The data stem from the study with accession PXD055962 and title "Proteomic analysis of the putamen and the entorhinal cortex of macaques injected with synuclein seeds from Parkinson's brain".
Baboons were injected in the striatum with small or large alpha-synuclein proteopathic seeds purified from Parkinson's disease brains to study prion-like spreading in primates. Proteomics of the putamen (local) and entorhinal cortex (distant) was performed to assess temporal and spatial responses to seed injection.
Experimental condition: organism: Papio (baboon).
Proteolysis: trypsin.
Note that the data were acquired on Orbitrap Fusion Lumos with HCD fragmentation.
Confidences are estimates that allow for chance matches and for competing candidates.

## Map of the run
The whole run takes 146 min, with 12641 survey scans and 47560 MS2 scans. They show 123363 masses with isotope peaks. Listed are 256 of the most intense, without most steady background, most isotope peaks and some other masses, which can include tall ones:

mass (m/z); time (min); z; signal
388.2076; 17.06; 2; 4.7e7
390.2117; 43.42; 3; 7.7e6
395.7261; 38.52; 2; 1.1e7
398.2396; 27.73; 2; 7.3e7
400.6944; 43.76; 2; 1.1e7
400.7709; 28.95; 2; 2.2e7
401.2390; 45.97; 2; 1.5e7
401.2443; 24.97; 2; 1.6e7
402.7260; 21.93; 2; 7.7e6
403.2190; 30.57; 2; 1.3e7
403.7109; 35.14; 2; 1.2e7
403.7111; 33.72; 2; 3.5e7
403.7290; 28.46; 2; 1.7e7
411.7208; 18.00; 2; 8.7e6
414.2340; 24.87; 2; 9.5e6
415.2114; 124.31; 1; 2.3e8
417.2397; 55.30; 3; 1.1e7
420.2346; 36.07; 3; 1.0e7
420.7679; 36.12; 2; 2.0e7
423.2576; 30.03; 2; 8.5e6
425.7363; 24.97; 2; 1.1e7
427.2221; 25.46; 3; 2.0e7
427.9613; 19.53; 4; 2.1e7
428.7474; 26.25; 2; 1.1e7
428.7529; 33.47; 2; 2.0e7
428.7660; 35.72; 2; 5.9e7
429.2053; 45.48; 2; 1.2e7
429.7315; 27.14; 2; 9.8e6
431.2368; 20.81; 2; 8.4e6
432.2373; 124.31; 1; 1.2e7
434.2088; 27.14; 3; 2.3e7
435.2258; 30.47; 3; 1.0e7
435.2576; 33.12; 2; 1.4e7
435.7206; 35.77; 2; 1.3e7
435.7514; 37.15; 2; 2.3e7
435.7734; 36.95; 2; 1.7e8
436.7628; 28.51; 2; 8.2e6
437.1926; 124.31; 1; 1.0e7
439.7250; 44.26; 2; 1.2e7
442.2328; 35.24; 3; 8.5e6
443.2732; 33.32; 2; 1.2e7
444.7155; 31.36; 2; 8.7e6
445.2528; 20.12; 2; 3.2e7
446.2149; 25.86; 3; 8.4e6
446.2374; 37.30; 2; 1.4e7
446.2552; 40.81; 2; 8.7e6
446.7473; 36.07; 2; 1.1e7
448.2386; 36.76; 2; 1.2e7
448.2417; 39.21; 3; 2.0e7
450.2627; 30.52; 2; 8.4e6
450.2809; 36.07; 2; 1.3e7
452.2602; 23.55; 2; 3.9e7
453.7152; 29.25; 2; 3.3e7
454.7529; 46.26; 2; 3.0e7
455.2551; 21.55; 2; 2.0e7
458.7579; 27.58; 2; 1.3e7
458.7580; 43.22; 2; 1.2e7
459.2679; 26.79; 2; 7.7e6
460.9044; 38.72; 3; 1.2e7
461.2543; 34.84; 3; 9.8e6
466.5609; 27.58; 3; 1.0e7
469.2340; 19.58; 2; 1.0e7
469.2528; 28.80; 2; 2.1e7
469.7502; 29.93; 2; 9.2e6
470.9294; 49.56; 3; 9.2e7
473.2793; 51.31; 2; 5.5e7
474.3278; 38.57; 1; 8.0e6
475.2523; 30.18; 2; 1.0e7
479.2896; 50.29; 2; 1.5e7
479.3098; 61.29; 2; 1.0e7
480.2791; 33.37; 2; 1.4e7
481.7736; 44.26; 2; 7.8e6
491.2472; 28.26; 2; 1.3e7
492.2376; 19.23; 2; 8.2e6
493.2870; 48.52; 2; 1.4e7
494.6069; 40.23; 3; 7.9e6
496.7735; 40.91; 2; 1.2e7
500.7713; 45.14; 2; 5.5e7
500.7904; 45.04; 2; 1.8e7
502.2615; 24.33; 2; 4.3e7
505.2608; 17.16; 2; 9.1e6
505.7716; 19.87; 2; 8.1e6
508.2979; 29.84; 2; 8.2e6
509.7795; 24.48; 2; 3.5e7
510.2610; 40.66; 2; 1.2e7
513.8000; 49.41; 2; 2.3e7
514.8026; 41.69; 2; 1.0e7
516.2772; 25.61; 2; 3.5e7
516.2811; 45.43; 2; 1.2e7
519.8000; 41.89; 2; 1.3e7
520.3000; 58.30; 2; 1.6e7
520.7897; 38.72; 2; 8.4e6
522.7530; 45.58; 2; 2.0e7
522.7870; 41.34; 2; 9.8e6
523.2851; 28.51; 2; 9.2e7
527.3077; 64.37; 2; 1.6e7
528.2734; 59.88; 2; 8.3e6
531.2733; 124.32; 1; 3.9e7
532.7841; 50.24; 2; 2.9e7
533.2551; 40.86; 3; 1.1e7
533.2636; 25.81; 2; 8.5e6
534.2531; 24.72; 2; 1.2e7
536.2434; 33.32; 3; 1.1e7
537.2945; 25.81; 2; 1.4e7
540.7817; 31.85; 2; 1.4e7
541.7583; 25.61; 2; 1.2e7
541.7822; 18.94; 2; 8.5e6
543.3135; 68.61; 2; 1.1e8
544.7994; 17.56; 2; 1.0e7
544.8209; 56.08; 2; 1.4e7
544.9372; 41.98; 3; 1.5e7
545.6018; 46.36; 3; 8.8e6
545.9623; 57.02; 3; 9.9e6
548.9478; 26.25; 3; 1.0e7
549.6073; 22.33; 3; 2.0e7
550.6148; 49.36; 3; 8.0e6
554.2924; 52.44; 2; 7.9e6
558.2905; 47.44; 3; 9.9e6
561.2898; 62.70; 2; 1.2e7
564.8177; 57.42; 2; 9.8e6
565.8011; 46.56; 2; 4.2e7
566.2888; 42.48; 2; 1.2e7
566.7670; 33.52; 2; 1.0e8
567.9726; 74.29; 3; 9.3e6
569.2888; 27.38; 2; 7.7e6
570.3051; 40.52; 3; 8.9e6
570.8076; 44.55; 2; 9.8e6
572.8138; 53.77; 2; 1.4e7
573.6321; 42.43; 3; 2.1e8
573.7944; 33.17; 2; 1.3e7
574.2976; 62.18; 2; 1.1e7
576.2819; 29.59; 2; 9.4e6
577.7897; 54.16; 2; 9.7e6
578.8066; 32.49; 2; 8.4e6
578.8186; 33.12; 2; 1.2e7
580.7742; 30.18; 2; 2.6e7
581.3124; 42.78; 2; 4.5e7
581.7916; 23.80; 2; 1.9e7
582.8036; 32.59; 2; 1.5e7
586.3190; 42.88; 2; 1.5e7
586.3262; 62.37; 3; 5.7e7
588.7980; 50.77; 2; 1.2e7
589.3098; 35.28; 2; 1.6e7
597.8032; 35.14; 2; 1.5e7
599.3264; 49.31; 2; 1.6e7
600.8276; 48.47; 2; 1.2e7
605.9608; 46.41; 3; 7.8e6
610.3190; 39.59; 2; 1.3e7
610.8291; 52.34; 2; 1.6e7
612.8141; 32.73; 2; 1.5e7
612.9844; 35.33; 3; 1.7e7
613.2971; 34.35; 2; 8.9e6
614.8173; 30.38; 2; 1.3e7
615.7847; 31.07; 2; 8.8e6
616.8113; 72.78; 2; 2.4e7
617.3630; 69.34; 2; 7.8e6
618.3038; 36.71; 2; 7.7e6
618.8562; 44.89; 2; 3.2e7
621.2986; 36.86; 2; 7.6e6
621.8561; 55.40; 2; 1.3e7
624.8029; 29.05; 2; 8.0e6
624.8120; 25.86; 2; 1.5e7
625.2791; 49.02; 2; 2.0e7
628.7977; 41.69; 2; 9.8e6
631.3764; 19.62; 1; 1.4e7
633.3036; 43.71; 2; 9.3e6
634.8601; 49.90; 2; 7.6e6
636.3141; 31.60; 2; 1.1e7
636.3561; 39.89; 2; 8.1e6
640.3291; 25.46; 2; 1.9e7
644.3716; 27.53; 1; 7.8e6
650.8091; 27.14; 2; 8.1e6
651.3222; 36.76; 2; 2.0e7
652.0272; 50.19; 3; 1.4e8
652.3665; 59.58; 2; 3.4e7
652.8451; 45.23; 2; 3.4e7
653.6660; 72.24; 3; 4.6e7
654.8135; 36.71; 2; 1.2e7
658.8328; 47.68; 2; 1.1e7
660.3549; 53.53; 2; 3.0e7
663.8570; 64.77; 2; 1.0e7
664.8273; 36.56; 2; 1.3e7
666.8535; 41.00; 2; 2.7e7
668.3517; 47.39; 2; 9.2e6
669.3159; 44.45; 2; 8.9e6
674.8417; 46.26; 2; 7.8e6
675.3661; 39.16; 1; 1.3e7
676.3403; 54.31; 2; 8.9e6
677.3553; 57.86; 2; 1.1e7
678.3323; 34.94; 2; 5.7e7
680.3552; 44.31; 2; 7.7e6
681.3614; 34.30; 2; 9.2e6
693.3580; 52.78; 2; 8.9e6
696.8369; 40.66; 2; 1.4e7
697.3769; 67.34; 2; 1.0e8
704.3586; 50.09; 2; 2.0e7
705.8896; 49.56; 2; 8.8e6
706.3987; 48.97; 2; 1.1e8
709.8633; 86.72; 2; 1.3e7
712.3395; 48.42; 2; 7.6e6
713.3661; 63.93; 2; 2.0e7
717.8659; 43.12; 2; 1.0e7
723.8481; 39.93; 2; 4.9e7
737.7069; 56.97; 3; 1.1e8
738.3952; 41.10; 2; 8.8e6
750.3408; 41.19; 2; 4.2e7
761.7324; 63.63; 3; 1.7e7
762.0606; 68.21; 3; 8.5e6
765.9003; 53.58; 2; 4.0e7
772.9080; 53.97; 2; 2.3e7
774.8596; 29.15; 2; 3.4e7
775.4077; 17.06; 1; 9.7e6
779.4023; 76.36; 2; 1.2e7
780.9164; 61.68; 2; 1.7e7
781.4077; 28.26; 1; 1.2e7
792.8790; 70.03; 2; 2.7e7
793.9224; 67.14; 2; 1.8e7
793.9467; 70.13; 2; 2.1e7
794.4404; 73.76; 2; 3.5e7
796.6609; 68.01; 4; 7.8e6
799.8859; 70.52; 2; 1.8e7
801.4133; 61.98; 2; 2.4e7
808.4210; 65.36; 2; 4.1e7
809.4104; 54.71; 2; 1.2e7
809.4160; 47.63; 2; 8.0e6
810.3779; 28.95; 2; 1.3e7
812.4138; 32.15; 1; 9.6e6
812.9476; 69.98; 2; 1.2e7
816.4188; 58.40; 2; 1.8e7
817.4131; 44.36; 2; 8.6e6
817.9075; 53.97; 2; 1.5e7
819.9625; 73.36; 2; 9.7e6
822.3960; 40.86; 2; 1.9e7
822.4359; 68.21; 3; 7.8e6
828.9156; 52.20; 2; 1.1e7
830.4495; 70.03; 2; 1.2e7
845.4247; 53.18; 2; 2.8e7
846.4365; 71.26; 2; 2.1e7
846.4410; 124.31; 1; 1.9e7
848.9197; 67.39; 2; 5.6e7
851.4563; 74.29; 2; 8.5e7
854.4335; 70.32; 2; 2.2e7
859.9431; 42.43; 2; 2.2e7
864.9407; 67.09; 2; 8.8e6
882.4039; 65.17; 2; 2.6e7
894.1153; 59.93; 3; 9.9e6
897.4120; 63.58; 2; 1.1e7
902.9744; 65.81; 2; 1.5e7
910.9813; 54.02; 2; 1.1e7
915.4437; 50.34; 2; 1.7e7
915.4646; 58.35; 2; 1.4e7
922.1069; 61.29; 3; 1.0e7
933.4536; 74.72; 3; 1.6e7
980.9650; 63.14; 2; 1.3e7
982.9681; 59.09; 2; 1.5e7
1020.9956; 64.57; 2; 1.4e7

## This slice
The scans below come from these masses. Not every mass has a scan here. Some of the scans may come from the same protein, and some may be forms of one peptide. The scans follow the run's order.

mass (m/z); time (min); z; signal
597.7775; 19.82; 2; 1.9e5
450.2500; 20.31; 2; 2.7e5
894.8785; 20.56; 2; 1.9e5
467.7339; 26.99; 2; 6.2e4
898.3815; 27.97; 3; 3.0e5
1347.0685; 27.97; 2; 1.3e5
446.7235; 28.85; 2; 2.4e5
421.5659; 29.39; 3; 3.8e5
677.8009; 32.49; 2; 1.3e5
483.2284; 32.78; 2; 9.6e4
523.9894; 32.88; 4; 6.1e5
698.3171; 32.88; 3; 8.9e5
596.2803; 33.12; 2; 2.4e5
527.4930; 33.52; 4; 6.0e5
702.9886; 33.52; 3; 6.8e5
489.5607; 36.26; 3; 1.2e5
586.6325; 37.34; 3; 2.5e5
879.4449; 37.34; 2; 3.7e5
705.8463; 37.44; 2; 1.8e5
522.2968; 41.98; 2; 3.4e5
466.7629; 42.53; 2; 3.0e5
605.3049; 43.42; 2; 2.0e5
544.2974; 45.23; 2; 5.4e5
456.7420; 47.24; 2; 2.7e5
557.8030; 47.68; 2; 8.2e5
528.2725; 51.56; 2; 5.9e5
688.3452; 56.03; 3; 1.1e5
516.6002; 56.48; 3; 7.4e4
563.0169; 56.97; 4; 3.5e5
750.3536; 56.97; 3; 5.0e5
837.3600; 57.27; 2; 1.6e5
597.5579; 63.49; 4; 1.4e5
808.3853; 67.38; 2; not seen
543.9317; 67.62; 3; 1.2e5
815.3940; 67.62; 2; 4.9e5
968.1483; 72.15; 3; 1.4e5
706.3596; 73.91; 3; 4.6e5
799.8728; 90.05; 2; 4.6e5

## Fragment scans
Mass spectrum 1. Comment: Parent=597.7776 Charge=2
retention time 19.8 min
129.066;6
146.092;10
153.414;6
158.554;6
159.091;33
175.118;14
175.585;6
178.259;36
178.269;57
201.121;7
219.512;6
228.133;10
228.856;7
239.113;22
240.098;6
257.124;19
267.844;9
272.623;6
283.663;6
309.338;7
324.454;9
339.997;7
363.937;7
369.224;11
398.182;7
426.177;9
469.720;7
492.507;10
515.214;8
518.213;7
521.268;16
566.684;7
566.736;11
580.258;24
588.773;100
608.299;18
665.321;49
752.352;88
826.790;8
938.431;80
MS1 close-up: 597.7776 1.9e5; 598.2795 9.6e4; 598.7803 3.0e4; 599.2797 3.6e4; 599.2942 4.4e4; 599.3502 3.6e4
Call: QQWSGSGTTSR
ID confidence: near certain
Fragment matches:
mz,ion
588.773,precursor-18^2
752.352,y8
938.431,y9
665.321,y7
159.091,immonium W
239.113,b2-18
257.124,b2
608.299,y6
521.268,y5
175.118,y1
426.177,b3-17
469.720,y9^2
240.098,b2-17

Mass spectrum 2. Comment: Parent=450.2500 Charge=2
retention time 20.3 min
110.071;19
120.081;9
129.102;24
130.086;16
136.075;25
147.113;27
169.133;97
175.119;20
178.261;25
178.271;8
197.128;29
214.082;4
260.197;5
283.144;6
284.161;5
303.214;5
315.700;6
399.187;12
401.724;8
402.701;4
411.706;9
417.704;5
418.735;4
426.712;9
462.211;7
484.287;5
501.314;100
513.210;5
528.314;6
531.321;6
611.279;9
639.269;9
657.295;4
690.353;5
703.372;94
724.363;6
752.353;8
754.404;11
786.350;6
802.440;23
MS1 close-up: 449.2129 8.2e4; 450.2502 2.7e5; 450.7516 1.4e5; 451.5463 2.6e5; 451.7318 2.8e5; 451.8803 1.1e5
Call: PVSDPTKR
ID confidence: near certain
Fragment matches:
mz,ion
501.314,y4
169.133,a2
703.372,y6
197.128,b2
802.440,y7
175.119,y1
399.187,b4
401.724,y7^2
284.161,b3
484.287,y4-17
303.214,y2

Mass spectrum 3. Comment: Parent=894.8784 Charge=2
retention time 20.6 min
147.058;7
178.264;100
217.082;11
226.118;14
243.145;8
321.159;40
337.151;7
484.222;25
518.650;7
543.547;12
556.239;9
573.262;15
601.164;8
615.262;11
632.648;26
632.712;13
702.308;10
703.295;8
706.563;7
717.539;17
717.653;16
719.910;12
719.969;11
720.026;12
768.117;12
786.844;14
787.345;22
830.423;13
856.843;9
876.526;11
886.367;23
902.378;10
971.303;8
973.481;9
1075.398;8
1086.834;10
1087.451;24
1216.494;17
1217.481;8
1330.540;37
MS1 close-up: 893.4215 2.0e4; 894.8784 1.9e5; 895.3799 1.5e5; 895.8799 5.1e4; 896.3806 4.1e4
Call: SENKNEGQDATMYC[Propionamide]K
ID confidence: likely
Fragment matches:
mz,ion
321.159,y2
1330.540,y11
484.222,y3
1087.451,y9
886.367,precursor-17^2
787.345,y6
1216.494,y10
573.262,b5
786.844,y13^2
615.262,y4
217.082,b2
902.378,y7
702.308,b6
556.239,b5-17
243.145,internal NK

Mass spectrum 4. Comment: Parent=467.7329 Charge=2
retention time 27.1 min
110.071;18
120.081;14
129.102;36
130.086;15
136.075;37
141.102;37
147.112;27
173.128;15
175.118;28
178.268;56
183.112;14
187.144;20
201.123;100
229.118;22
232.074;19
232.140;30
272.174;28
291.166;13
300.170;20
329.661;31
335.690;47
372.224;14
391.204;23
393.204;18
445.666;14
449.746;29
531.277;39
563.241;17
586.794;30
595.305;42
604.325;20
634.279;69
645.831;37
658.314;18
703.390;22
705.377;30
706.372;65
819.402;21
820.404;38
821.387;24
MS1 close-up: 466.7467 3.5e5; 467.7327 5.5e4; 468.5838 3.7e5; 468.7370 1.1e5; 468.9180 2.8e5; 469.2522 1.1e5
Call: AC[Carbamidomethyl]VIMQGR
ID confidence: very likely
Fragment matches:
mz,ion
232.140,y2
175.118,y1
703.390,y6
604.325,y5
232.074,b2

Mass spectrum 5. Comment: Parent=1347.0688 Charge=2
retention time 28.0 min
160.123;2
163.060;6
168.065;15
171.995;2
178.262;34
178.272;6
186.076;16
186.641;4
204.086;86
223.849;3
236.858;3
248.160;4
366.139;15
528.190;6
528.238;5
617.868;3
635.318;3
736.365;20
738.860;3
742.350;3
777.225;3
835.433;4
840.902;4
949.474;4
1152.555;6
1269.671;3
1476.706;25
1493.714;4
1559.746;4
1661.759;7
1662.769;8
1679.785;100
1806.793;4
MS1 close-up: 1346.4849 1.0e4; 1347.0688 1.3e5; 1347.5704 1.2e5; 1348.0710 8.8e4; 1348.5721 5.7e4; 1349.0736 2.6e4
Call: ADNQVN[Glycan:HexNAc2Hex5]VTC[Carbamidomethyl]QVTK
ID confidence: very likely
Fragment matches:
mz,ion
1679.785,Y1
204.086,oxonium HexNAc
1476.706,Y0
736.365,y6
186.076,oxonium HexNAc-H2O
366.139,oxonium HexHexNAc
168.065,oxonium HexNAc-2H2O
528.190,oxonium Hex2HexNAc
528.238,b5
949.474,y8
835.433,y7
248.160,y2
738.860,Y0^2
635.318,y5

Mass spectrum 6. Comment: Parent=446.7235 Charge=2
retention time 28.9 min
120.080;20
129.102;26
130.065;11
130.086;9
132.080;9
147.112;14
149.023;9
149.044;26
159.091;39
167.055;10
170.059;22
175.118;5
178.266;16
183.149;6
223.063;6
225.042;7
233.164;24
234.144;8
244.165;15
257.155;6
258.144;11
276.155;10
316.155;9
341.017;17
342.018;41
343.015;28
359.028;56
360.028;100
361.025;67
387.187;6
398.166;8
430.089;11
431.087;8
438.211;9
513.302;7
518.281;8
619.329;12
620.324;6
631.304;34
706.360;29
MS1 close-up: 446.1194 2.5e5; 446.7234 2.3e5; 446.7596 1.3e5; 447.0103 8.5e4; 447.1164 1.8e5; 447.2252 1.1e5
Call: WSTLEEK
ID confidence: near certain
Fragment matches:
mz,ion
159.091,immonium W
706.360,y6
129.102,y1-18
147.112,y1
619.329,y5
258.144,y2-18
276.155,y2
438.211,precursor-17^2
130.086,y1-17
518.281,y4
387.187,y3-18

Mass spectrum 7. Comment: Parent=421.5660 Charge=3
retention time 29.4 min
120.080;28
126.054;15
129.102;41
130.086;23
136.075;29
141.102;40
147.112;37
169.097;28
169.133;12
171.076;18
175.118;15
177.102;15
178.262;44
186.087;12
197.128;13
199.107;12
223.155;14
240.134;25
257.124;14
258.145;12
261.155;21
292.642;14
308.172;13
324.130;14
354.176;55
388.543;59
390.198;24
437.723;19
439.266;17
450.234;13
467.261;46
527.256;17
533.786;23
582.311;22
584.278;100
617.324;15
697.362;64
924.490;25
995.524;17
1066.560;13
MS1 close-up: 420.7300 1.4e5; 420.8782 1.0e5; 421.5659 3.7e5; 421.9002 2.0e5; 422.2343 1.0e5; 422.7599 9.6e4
Call: VPAANILGHENK
ID confidence: near certain
Fragment matches:
mz,ion
584.278,y5
697.362,y6
388.543,y11^3
354.176,internal PAAN
467.261,internal PAANI
129.102,y1-18
141.102,internal PA-28
147.112,y1
169.097,internal PA
240.134,internal PAA
924.490,y8
390.198,y3
533.786,y10^2
130.086,y1-17
582.311,y11^2
261.155,y2
527.256,y4
995.524,y9
292.642,y5^2
324.130,internal GHE
257.124,internal AAN
197.128,b2
308.172,internal LGH
1066.560,y10
169.133,a2
186.087,internal AN

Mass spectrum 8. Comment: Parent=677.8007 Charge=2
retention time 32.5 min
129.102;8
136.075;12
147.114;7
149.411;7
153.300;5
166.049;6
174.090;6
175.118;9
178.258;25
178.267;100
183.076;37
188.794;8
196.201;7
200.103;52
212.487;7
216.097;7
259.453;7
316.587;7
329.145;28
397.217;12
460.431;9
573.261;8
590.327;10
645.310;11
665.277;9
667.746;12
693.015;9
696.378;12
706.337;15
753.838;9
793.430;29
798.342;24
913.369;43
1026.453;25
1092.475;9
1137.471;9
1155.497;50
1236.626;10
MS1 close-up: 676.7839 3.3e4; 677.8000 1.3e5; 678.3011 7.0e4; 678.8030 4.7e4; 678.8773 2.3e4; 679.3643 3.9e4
Call: AQEIDC[Carbamidomethyl]SNE[Methyl]FK
ID confidence: very likely
Fragment matches:
mz,ion
200.103,b2
1155.497,y9
913.369,y7
183.076,b2-17
329.145,b3
1026.453,y8
798.342,y6
129.102,y1-18
147.114,y1

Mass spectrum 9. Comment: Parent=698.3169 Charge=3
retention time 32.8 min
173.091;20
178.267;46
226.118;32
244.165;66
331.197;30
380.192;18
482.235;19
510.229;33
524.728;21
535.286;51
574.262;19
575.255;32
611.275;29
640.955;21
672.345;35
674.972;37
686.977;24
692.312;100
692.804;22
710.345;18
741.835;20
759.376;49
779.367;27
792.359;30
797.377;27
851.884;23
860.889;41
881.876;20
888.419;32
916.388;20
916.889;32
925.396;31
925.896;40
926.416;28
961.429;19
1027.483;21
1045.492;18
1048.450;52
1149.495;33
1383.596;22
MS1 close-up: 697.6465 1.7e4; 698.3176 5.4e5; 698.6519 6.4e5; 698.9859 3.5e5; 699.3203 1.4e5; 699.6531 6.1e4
Call: ATAEHTVSFTC[Carbamidomethyl]ESHGFSPK
ID confidence: near certain
Fragment matches:
mz,ion
244.165,y2
1048.450,y9
535.286,y5
759.376,y7
860.889,y15^2
925.896,b17^2 iso1
672.345,y6
1149.495,y10
510.229,b5
575.255,y10^2
916.889,y16-17^2
226.118,b3-18
888.419,y8
925.396,b17^2
331.197,y3
792.359,y14^2
611.275,b6
797.377,b8
779.367,b8-18
851.884,y15-18^2
1383.596,y12
524.728,y9^2
640.955,y17^3
1027.483,b10-18
741.835,y13^2
881.876,b16^2
916.388,b17-18^2
173.091,b2
482.235,a5
710.345,b7
1045.492,b10
380.192,y7^2

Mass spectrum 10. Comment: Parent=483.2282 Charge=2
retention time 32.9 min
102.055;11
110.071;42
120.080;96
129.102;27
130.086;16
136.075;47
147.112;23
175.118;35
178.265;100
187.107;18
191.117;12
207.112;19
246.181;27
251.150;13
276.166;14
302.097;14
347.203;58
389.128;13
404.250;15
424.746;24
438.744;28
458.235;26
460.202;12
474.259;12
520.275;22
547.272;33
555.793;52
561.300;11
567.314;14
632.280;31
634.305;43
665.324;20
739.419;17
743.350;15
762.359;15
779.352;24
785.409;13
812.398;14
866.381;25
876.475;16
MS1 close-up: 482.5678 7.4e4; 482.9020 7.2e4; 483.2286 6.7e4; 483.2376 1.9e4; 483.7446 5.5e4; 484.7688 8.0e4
Call: VSFC[Propionamide]APDR
ID confidence: likely
Fragment matches:
mz,ion
120.080,immonium F
175.118,y1
632.280,y5
458.235,y4
866.381,y7
779.352,y6
187.107,b2

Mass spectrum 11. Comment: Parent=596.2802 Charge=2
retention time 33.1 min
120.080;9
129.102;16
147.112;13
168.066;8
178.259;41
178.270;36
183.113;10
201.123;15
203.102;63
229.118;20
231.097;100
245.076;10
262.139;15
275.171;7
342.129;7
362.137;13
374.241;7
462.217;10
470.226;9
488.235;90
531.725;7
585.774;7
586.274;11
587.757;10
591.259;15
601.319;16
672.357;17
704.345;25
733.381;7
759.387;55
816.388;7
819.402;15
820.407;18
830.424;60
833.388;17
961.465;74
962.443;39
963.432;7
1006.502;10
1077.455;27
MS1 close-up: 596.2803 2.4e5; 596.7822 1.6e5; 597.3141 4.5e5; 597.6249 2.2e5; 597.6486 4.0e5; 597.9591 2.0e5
Call: TEMASALPEN[Deamidated]K
ID confidence: near certain
Fragment matches:
mz,ion
231.097,b2
488.235,y4
961.465,y9
203.102,a2
830.424,y8
759.387,y7
672.357,y6
129.102,y1-18
601.319,y5
262.139,y2
362.137,b3
147.112,y1
245.076,internal EN[Deamidated]
470.226,y4-18
342.129,internal PEN[Deamidated]

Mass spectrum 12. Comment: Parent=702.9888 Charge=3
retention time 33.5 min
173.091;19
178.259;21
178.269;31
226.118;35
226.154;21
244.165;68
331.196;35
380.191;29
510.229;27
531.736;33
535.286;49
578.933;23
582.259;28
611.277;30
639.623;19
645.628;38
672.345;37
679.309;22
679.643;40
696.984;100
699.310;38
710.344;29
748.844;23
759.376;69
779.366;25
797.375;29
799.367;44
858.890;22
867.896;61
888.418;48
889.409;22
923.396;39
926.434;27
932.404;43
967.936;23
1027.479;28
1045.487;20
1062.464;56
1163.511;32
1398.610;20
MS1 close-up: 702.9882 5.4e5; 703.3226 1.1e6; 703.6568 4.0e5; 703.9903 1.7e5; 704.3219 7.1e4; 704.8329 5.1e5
Against scan 9, the neutral mass is about 14.02 Da heavier. Shared peaks include that scan's b10, y2, y3, y5, y6, y7, y7^2 and y8. Shifted by that mass, divided by the ion's charge: scan 9's b17^2 to 932.404, y9 to 1062.464, y9^2 to 531.736, y10 to 1163.511, y10^2 to 582.259.
Call: ATAEHTVSFTC[Propionamide]ESHGFSPK
ID confidence: very likely
Fragment matches:
mz,ion
696.984,precursor-18^3
759.376,y7
244.165,y2
867.896,y15^2
1062.464,y9
535.286,y5
888.418,y8
799.367,y14^2
932.404,b17^2
679.643,y18^3 iso1
923.396,b17-18^2
699.310,y12^2
645.628,y17^3
672.345,y6
226.118,b3-18
331.196,y3
531.736,y9^2
1163.511,y10
611.277,b6
380.191,y7^2
797.375,b8
710.344,b7
582.259,y10^2
1027.479,b10-18
510.229,b5
926.434,b9-18
779.366,b8-18
967.936,y17^2
748.844,y13^2
679.309,y18^3
858.890,y15-18^2
226.154,y2-18
1045.487,b10
173.091,b2

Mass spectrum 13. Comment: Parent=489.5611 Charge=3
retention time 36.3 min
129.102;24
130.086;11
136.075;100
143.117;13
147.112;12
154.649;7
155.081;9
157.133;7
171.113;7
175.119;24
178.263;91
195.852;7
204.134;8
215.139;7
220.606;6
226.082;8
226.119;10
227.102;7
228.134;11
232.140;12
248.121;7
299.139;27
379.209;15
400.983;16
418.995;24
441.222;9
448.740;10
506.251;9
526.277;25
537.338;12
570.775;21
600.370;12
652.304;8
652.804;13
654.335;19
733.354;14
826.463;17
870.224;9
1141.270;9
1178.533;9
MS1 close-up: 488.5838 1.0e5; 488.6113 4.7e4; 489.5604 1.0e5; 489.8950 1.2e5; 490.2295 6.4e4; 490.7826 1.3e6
Call: YYEDNKQFFGR
ID confidence: near certain
Fragment matches:
mz,ion
136.075,immonium Y
299.139,a2
526.277,y4
175.119,y1
570.775,y9^2
654.335,y5
379.209,y3
652.804,y10^2 iso1
232.140,y2
448.740,y7^2
506.251,y8^2
652.304,y10^2

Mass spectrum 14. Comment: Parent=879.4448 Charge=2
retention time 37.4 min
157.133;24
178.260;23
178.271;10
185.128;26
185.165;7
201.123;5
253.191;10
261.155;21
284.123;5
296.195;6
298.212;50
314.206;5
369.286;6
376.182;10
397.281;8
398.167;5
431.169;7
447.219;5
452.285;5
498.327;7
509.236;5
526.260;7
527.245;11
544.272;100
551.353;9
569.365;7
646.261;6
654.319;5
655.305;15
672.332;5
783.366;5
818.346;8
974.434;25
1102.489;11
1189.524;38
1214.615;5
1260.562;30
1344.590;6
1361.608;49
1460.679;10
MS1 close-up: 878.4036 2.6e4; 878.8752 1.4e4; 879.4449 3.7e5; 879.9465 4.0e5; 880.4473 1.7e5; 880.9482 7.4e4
Call: ALLVTASQC[Propionamide]QQPADNK
ID confidence: likely
Fragment matches:
mz,ion
544.272,y5
298.212,b3
1361.608,y12
1189.524,y10
1260.562,y11
185.128,b2
974.434,y8
157.133,a2
261.155,y2
655.305,y6-17
527.245,y5-17
1102.489,y9
376.182,y3
1460.679,y13
551.353,b6-18
397.281,b4
431.169,internal QC[Propionamide]Q
498.327,b5
526.260,y5-18
569.365,b6
1344.590,y12-17
369.286,a4
296.195,internal LVT-18
314.206,internal LVT
447.219,y4
398.167,internal PADN
201.123,internal VT
672.332,y6
783.366,y7-17
654.319,y6-18
1214.615,b11
284.123,internal PAD

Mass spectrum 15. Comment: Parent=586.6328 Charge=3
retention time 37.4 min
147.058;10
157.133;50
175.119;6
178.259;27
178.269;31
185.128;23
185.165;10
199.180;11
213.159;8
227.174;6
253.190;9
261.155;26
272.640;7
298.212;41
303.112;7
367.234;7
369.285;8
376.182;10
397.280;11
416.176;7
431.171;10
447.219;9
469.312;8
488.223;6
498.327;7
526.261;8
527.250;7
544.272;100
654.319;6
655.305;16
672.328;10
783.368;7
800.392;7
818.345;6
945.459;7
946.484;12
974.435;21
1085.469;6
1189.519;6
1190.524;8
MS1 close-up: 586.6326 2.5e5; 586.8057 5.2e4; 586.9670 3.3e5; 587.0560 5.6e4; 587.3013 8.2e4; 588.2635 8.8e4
Call: ALLVTASQC[Propionamide]QQPADNK
ID confidence: very likely
Fragment matches:
mz,ion
544.272,y5
157.133,a2
298.212,b3
261.155,y2
185.128,b2
974.435,y8
655.305,y6-17
397.280,b4
199.180,internal LL-28
431.171,internal QC[Propionamide]Q
376.182,y3
185.165,internal LV-28
672.328,y6
447.219,y4
526.261,y5-18
1190.524,y10 iso1
213.159,internal LV
369.285,a4
272.640,y5^2
800.392,y7
303.112,internal QC[Propionamide]
783.368,y7-17
527.250,y5-17
498.327,b5
654.319,y6-18
227.174,internal LL
1085.469,y9-17
1189.519,y10

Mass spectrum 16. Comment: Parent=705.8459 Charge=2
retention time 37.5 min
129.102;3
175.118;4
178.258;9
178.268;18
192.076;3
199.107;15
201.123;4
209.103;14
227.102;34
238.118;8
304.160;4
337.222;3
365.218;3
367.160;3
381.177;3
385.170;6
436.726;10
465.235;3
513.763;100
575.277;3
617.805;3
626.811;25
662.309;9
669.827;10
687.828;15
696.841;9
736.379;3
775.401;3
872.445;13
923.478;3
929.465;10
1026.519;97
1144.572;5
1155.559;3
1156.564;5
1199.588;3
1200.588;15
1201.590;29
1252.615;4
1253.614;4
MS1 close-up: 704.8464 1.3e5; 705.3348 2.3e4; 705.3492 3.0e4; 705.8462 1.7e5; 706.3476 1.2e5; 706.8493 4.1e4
Call: GTPEPGPLSAAEER
ID confidence: near certain
Fragment matches:
mz,ion
513.763,y10^2
1026.519,y10
227.102,internal PE
626.811,y12^2
199.107,internal TP
872.445,y8
929.465,y9
436.726,y8^2
696.841,precursor-18^2
662.309,y6
238.118,b3-18
385.170,b4
304.160,y2
1253.614,y12 iso1
175.118,y1
1252.615,y12
201.123,internal LS
365.218,internal PGPL
575.277,y5
367.160,b4-18
1155.559,y11
617.805,y12-18^2
465.235,y9^2
381.177,internal PEPG

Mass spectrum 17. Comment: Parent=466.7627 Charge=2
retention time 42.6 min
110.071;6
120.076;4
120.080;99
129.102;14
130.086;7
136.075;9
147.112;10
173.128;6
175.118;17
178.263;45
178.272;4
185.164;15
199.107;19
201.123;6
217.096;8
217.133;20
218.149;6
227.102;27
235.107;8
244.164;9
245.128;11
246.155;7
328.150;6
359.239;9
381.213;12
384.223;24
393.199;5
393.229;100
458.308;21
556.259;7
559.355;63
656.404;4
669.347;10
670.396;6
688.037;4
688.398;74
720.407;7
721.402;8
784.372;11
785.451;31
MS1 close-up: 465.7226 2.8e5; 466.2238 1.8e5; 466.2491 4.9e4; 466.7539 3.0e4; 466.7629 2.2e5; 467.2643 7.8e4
Call: FPETVLAR
ID confidence: near certain
Fragment matches:
mz,ion
393.229,y7^2
120.080,immonium F
688.398,y6
559.355,y5
785.451,y7
227.102,internal PE
384.223,y7-18^2
458.308,y4
217.133,a2
199.107,internal PE-28
175.118,y1
245.128,b2
359.239,y3
246.155,y2
328.150,internal PET
201.123,internal TV
173.128,internal TV-28

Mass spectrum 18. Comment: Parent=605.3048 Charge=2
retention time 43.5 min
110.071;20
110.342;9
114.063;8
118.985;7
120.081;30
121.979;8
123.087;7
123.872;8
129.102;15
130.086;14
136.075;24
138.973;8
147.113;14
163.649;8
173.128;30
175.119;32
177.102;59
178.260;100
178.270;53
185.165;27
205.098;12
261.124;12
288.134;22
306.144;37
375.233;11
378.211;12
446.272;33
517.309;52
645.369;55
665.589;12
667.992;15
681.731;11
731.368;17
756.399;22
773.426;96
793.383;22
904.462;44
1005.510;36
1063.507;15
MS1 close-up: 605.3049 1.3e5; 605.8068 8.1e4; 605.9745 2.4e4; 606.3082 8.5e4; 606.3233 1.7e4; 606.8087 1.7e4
Call: GFTMQQAASLR
ID confidence: near certain
Fragment matches:
mz,ion
773.426,y7
177.102,a2
645.369,y6
517.309,y5
904.462,y8
306.144,b3
1005.510,y9
446.272,y4
175.119,y1
120.081,immonium F
288.134,b3-18
756.399,y7-17
378.211,y7-18^2
205.098,b2
375.233,y3

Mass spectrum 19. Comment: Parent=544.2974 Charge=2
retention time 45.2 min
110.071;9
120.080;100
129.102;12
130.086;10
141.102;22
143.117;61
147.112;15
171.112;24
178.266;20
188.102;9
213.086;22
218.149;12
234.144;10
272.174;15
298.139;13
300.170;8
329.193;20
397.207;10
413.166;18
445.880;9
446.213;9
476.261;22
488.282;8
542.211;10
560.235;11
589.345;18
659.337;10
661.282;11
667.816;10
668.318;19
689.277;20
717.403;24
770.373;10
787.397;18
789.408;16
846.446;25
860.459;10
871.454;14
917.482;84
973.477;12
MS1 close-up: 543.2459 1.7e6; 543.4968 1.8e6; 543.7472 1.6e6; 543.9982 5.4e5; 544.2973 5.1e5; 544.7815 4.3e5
Call: AVAEQLFGPR
ID confidence: near certain
Fragment matches:
mz,ion
120.080,immonium F
917.482,y8
143.117,a2
846.446,y7
171.112,b2
717.403,y6
476.261,y4
329.193,y3
589.345,y5
272.174,y2
Probable second peptide in the scan: IWQYVYSK, charge 2, m/z 543.78; its peaks: y1 147.112, y2 234.144, b2 300.170, y3 397.207, y5 659.337, y6 787.397, y7 973.477

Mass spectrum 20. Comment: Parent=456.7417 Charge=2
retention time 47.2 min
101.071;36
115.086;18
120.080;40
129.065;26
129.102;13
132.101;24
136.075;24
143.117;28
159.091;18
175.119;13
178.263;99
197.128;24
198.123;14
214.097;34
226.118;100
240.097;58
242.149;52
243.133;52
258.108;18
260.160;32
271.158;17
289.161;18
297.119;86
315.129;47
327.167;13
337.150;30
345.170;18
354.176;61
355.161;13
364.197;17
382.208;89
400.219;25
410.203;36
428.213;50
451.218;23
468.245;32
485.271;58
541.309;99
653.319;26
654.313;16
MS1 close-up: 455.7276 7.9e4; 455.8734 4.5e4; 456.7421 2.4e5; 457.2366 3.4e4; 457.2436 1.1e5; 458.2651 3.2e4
Call: EQGIPQQL
ID confidence: near certain
Fragment matches:
mz,ion
297.119,b3-18
354.176,internal PQQ
485.271,y4
240.097,b2-18
242.149,y2-18
243.133,y2-17
428.213,b4
315.129,b3
101.071,immonium Q
410.203,b4-18
260.160,y2
468.245,y4-17
653.319,b6
400.219,a4
132.101,y1
258.108,b2

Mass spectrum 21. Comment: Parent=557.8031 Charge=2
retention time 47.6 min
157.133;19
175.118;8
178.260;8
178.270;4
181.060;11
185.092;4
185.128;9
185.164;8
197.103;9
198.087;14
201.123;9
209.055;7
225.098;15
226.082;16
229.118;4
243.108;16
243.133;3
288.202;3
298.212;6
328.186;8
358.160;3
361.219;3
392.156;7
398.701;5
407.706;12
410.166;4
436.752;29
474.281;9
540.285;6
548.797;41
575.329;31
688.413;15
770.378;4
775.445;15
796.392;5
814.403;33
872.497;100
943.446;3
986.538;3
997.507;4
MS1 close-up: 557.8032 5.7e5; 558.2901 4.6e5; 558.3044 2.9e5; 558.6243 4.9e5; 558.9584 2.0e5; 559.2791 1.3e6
Call: QNPSITWIR
ID confidence: near certain
Fragment matches:
mz,ion
872.497,y7
548.797,precursor-18^2
575.329,y4
436.752,y7^2
226.082,b2-17
243.108,b2
775.445,y6
225.098,b2-18
688.413,y5
201.123,internal SI
474.281,y3
175.118,y1
410.166,b4-17
185.092,internal PS
288.202,y2
986.538,y8

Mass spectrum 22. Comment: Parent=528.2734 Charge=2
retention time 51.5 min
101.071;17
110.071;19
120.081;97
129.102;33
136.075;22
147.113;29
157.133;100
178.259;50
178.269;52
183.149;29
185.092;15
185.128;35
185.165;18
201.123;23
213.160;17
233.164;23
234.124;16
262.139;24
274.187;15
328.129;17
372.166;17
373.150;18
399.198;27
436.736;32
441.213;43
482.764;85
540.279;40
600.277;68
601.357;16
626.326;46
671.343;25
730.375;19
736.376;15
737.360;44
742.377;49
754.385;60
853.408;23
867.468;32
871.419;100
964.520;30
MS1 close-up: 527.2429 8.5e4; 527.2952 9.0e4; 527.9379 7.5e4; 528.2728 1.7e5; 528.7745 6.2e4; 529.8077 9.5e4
Call: ALEAFETFK
ID confidence: near certain
Fragment matches:
mz,ion
157.133,a2
871.419,y7
120.081,immonium F
742.377,y6
185.128,b2
129.102,y1-18
147.113,y1
671.343,y5
853.408,y7-18
Probable second peptide in the scan: QNFIDPLQNLHDK, charge 3, m/z 527.94; its peaks: y2 262.139, y3 399.198, y5 626.326, y6 754.385, y7 867.468, y8 964.520

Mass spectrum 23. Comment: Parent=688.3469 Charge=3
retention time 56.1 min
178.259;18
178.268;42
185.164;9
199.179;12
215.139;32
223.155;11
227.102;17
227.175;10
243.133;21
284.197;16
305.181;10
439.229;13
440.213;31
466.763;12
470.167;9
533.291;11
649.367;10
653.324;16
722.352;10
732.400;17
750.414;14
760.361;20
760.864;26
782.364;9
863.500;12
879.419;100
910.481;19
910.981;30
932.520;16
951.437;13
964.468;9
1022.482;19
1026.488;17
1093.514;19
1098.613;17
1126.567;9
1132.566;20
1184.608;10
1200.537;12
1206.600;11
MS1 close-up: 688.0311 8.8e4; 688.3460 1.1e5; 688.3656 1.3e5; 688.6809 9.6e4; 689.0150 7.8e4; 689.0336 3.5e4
Call: ITHSPLTIC[Propionamide]FPEYTGANK
ID confidence: very likely
Fragment matches:
mz,ion
879.419,y8
215.139,b2
440.213,y8^2
732.400,b7-18
1026.488,y9
227.102,internal PE
653.324,y6
750.414,b7
439.229,b4
863.500,b8
1200.537,y10
1184.608,b10
649.367,b6
782.364,y7

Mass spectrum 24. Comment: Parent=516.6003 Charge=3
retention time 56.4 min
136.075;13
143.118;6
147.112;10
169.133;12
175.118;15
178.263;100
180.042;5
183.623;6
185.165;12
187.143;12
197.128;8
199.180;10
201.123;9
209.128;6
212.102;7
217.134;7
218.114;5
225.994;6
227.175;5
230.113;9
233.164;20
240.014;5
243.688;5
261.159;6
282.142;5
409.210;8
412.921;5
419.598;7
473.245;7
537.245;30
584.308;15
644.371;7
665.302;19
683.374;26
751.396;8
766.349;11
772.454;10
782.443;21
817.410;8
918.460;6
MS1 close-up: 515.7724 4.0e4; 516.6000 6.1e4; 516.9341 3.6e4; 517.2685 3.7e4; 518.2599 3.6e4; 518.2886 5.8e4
Call: VPPFLEVTQQSM[Oxidation]R
ID confidence: near certain
Fragment matches:
mz,ion
537.245,y4
683.374,b6
782.443,b7
665.302,y5
175.118,y1
584.308,internal PPFLE
169.133,a2
766.349,y6
197.128,b2
473.245,y4-64

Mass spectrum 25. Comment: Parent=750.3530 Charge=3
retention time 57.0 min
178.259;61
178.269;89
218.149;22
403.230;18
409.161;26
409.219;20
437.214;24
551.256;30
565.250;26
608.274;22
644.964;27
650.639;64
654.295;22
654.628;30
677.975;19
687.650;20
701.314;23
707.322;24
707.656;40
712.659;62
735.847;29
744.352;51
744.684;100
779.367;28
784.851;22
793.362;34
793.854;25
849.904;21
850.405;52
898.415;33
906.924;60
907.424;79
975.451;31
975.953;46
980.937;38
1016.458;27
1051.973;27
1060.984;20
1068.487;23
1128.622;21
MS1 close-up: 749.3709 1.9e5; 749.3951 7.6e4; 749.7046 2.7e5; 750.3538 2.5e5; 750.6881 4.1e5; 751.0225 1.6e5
Call: GLHWGQGNGGDHMSAPSLSAAAK
ID confidence: very likely
Fragment matches:
mz,ion
744.684,precursor-17^3
907.424,b9
850.405,b8
744.352,precursor-18^3
980.937,b20^2
1016.458,b21^2
1051.973,b22^2
218.149,y2
849.904,y18^2

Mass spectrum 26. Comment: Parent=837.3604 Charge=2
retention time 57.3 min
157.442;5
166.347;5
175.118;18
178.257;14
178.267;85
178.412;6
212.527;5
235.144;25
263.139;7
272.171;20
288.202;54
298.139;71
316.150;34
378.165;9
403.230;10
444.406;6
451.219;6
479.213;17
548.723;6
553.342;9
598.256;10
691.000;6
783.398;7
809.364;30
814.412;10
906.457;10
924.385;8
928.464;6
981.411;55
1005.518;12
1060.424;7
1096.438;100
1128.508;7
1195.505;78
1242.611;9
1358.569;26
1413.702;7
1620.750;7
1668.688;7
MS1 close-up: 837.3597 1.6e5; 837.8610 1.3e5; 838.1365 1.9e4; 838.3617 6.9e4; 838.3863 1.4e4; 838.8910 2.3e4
Call: DSLYVDGDC[Propionamide]TMDIR
ID confidence: likely
Fragment matches:
mz,ion
1096.438,y9
1195.505,y10
298.139,b3-18
981.411,y8
288.202,y2
316.150,b3
809.364,y6
1358.569,y11
235.144,internal YV-28
175.118,y1
479.213,b4
403.230,y3
598.256,y10^2
378.165,internal YVD
924.385,y7
263.139,internal YV
451.219,a4
548.723,y9^2

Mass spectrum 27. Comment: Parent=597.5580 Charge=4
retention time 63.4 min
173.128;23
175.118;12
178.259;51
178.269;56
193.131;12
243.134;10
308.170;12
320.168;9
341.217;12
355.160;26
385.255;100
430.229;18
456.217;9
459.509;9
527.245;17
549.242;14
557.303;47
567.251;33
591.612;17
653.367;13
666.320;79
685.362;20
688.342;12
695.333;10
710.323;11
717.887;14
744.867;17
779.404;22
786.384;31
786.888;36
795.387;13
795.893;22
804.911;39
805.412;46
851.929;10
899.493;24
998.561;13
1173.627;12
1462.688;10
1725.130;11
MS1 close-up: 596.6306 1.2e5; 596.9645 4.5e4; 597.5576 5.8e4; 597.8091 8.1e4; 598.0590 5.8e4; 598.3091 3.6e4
Call: DVHSQVIC[Propionamide]EVAHVTLQGDPLR
ID confidence: very likely
Fragment matches:
mz,ion
385.255,y3
666.320,b6
557.303,y5
805.412,y14^2 iso1
804.911,y14^2
786.888,b14-18^2 iso1
567.251,b5
786.384,b14-18^2
899.493,y8
779.404,b7
795.893,b14^2 iso1
685.362,y6
744.867,b13^2
549.242,b5-18
717.887,y13^2
653.367,y12^2
795.387,b14^2
998.561,y9
175.118,y1
193.131,y3^2
341.217,internal QVI
308.170,internal VAH
851.929,b15^2
695.333,b12^2

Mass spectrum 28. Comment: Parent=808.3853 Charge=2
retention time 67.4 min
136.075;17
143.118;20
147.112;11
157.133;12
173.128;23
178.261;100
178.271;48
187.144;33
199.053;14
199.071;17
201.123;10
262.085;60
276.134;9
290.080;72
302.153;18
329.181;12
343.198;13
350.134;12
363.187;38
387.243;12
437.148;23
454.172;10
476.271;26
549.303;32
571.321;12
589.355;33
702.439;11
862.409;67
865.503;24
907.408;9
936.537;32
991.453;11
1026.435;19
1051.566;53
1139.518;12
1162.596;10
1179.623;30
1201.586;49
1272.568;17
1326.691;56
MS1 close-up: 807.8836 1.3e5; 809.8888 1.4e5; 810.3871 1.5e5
Call: C[Carbamidomethyl]EFQDAYILLSEK
ID confidence: near certain
Fragment matches:
mz,ion
290.080,b2
262.085,a2
1326.691,y11
1051.566,y9
363.187,y3
589.355,y5
936.537,y8
1179.623,y10
476.271,y4
865.503,y7
173.128,internal LS-28
437.148,b3
136.075,immonium Y
350.134,internal DAY
702.439,y6
147.112,y1
201.123,internal LS
1162.596,y10-17
276.134,internal FQ

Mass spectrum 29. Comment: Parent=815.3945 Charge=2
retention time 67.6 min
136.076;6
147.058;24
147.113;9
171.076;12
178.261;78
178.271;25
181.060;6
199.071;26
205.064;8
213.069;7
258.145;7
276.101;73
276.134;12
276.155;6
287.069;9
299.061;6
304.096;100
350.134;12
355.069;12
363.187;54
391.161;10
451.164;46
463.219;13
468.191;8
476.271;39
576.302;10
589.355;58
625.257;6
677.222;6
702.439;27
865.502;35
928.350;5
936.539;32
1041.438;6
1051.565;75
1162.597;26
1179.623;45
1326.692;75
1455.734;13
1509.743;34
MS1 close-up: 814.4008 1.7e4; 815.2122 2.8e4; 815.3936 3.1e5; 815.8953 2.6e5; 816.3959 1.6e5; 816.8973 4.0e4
Compared with scan 28, this peptide measures about 14.02 Da heavier. The peaks in common include that scan's y4, y5, y6, y7, y8, y9, y10 and y11. Shifted by that mass: scan 28's b2 to 304.096, b3 to 451.164.
Call: C[Propionamide]EFQDAYILLSEK
ID confidence: very likely
Fragment matches:
mz,ion
304.096,b2
1326.692,y11
1051.565,y9
276.101,a2
589.355,y5
363.187,y3
451.164,b3
1179.623,y10
476.271,y4
865.502,y7
936.539,y8
702.439,y6
1162.597,y10-17
147.058,a1
1455.734,y12
463.219,internal DAYI
276.134,internal FQ
350.134,internal DAY
391.161,internal FQD
147.113,y1
258.145,y2-18
1041.438,b8
276.155,y2
677.222,b5-17
136.076,immonium Y
928.350,b7

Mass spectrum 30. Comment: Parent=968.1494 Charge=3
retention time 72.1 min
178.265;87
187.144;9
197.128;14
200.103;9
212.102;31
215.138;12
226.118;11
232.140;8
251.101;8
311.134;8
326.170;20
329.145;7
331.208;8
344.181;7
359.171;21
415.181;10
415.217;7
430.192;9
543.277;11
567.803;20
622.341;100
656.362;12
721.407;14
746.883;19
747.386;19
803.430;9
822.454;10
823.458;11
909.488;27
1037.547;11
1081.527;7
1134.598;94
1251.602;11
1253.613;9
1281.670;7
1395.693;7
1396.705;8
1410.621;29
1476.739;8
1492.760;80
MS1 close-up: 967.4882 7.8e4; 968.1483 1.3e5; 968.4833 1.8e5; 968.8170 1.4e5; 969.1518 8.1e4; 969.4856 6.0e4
Call: LTEAQIFDYSEIPNFPQSTVPGHVGR
ID confidence: near certain
Fragment matches:
mz,ion
622.341,y6
1134.598,y11
1492.760,y14
212.102,internal PN
909.488,y9
359.171,internal PNF
567.803,y11^2
326.170,b3-18
747.386,y14^2 iso1
746.883,y14^2
197.128,b2-18
721.407,y7
656.362,b6
215.138,b2
226.118,internal PQ
823.458,y8 iso1
1037.547,y10
543.277,b5
822.454,y8
803.430,b7
187.144,a2
200.103,internal AQ
430.192,internal TEAQ
232.140,y2
311.134,internal EAQ-18
251.101,internal YS
331.208,y3
329.145,internal EAQ
344.181,b3
1281.670,y12
415.217,b4

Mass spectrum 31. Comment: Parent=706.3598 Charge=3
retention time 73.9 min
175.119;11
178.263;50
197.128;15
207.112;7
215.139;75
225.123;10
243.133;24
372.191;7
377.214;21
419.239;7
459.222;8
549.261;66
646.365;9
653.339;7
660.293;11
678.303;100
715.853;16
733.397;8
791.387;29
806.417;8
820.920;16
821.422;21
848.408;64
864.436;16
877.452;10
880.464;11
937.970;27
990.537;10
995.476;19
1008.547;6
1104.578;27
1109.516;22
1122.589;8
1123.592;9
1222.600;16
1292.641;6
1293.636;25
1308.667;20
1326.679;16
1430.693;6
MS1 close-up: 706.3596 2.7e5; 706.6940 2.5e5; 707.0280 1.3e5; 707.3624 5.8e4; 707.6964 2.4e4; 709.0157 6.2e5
Call: ELFSPLHALNFGIEGDTTR
ID confidence: near certain
Fragment matches:
mz,ion
678.303,y6
215.139,a2
549.261,y5
848.408,y8
791.387,y7
937.970,y17^2
1104.578,b10-18
1293.636,y12
243.133,b2
1109.516,y10
821.422,y15^2 iso1
377.214,y3
1308.667,b12-18
995.476,y9
1326.679,b12
715.853,y13^2
820.920,y15^2
864.436,y16^2
1222.600,y11
175.119,y1
660.293,y6-18
225.123,b2-18
990.537,b9-18
877.452,b8-18
1123.592,b10 iso1
646.365,internal PLHALN
806.417,b7-18
459.222,b4-18
1122.589,b10
372.191,b3-18
419.239,internal PLHA
1430.693,y13
1008.547,b9

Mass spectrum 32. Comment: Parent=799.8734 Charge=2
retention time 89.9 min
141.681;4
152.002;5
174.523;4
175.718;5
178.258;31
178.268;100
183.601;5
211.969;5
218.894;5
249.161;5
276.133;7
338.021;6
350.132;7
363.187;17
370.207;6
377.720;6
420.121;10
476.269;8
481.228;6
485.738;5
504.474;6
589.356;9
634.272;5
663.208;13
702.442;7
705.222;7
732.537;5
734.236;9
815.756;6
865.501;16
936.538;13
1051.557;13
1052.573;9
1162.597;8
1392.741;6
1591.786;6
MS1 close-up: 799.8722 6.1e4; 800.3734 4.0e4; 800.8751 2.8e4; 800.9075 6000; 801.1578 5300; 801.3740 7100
Against scan 28, this peptide measures about 17.02 Da lighter. The peaks in common include scan 28's y3, y4, y5, y6, y7, y8 and y9. Shifted by that mass: scan 28's y10 to 1162.597.
Call: C[Carbamidomethyl]EFQ[Ammonia-loss]DAYILLSEK
ID confidence: toss-up
Fragment matches:
mz,ion
363.187,y3
865.501,y7
663.208,b5
1051.557,y9
936.538,y8
734.236,b6
589.356,y5
1162.597,y10
476.269,y4
702.442,y6
350.132,internal DAY

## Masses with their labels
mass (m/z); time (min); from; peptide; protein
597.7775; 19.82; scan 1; QQWSGSGTTSR; CD38
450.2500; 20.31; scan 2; PVSDPTKR; Ig-like domain-containing protein (A0A8I5N554)
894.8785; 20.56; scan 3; SENKNEGQDATMYC[Propionamide]K (uncertain); NPTN, if the peptide is right
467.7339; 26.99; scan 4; AC[Carbamidomethyl]VIMQGR; PNP
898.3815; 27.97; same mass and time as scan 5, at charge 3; ADNQVN[Glycan:HexNAc2Hex5]VTC[Carbamidomethyl]QVTK; Ig-like domain-containing protein (A0A8I5N554)
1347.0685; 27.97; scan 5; ADNQVN[Glycan:HexNAc2Hex5]VTC[Carbamidomethyl]QVTK; Ig-like domain-containing protein (A0A8I5N554)
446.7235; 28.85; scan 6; WSTLEEK; GRIA2
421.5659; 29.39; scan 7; VPAANILGHENK; IVD
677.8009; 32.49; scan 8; AQEIDC[Carbamidomethyl]SNE[Methyl]FK; IVD
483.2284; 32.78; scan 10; VSFC[Propionamide]APDR (uncertain); NUMBL, if the peptide is right
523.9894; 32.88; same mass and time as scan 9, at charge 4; ATAEHTVSFTC[Carbamidomethyl]ESHGFSPK; a variant or close relative of Ig-like domain-containing protein (A0A8I5N554)
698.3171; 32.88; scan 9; ATAEHTVSFTC[Carbamidomethyl]ESHGFSPK; a variant or close relative of Ig-like domain-containing protein (A0A8I5N554)
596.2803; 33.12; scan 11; TEMASALPEN[Deamidated]K; Ig-like domain-containing protein (A0A8I5N554)
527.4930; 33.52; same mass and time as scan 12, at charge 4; ATAEHTVSFTC[Propionamide]ESHGFSPK; a variant or close relative of Ig-like domain-containing protein (A0A8I5N554)
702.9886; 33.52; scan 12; ATAEHTVSFTC[Propionamide]ESHGFSPK; a variant or close relative of Ig-like domain-containing protein (A0A8I5N554)
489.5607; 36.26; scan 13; YYEDNKQFFGR; NDUFA12
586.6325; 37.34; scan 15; ALLVTASQC[Propionamide]QQPADNK; Adenylyl cyclase-associated protein (A0A096N1K2)
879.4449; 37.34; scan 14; ALLVTASQC[Propionamide]QQPADNK (uncertain); Adenylyl cyclase-associated protein (A0A096N1K2), if the peptide is right
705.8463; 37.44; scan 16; GTPEPGPLSAAEER; DNPEP
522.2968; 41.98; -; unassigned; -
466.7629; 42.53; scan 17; FPETVLAR; CD38
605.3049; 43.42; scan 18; GFTMQQAASLR; RLBP1
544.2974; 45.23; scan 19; AVAEQLFGPR; RLBP1
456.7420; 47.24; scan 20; EQGIPQQL; Stum, mechanosensory transduction mediator homolog (A0A096NF61)
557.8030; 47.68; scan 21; QNPSITWIR; NPTN
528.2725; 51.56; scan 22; ALEAFETFK; SORD
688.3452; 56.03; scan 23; ITHSPLTIC[Propionamide]FPEYTGANK; GNAI2
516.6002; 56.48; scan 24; VPPFLEVTQQSM[Oxidation]R; Ig-like domain-containing protein (A0A8I5N554)
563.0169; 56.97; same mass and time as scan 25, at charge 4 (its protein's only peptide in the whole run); GLHWGQGNGGDHMSAPSLSAAAK; CASP7 (rests on one peptide)
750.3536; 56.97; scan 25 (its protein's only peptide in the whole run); GLHWGQGNGGDHMSAPSLSAAAK; CASP7 (rests on one peptide)
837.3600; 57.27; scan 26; DSLYVDGDC[Propionamide]TMDIR (uncertain); Profilin (A0A8I5NQ39), if the peptide is right
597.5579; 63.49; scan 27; DVHSQVIC[Propionamide]EVAHVTLQGDPLR; Ig-like domain-containing protein (A0A8I5N554)
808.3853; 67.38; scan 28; C[Carbamidomethyl]EFQDAYILLSEK; 60 kDa heat shock protein, mitochondrial (A0A2I3MCE5)
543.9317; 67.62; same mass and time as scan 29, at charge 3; C[Propionamide]EFQDAYILLSEK; 60 kDa heat shock protein, mitochondrial (A0A2I3MCE5)
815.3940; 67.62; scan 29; C[Propionamide]EFQDAYILLSEK; 60 kDa heat shock protein, mitochondrial (A0A2I3MCE5)
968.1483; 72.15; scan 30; LTEAQIFDYSEIPNFPQSTVPGHVGR; PNP
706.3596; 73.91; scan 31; ELFSPLHALNFGIEGDTTR; PAFAH1B2
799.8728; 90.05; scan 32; C[Carbamidomethyl]EFQ[Ammonia-loss]DAYILLSEK (uncertain); 60 kDa heat shock protein, mitochondrial (A0A2I3MCE5), if the peptide is right

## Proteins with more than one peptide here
- Scans 1 and 17: 2 peptides of ADP-ribosyl cyclase/cyclic ADP-ribose hydrolase 1 (CD38, A0A096NZG8, Papio anubis). These scans cover residues 49-67 of its 319 residues.
- Scans 2, 5, 9, 11, 12, 24 and 27: 6 peptides of Ig-like domain-containing protein (A0A8I5N554, Papio anubis) or of its close relatives.
- Scans 4 and 30: 2 peptides of Purine nucleoside phosphorylase (PNP, A0A096NNL8, Papio anubis). These scans cover residues 42-67 and 77-84 of its 289 residues.
- Scans 7 and 8: 2 peptides of Isovaleryl-CoA dehydrogenase, mitochondrial (IVD, A0A096NTG2, Papio anubis). These scans cover residues 68-78 and 263-274 of its 426 residues.
- Scans 18 and 19: 2 peptides of Retinaldehyde-binding protein 1 (RLBP1, A0A096NN66, Papio anubis). These scans cover residues 206-216 and 300-309 of its 317 residues.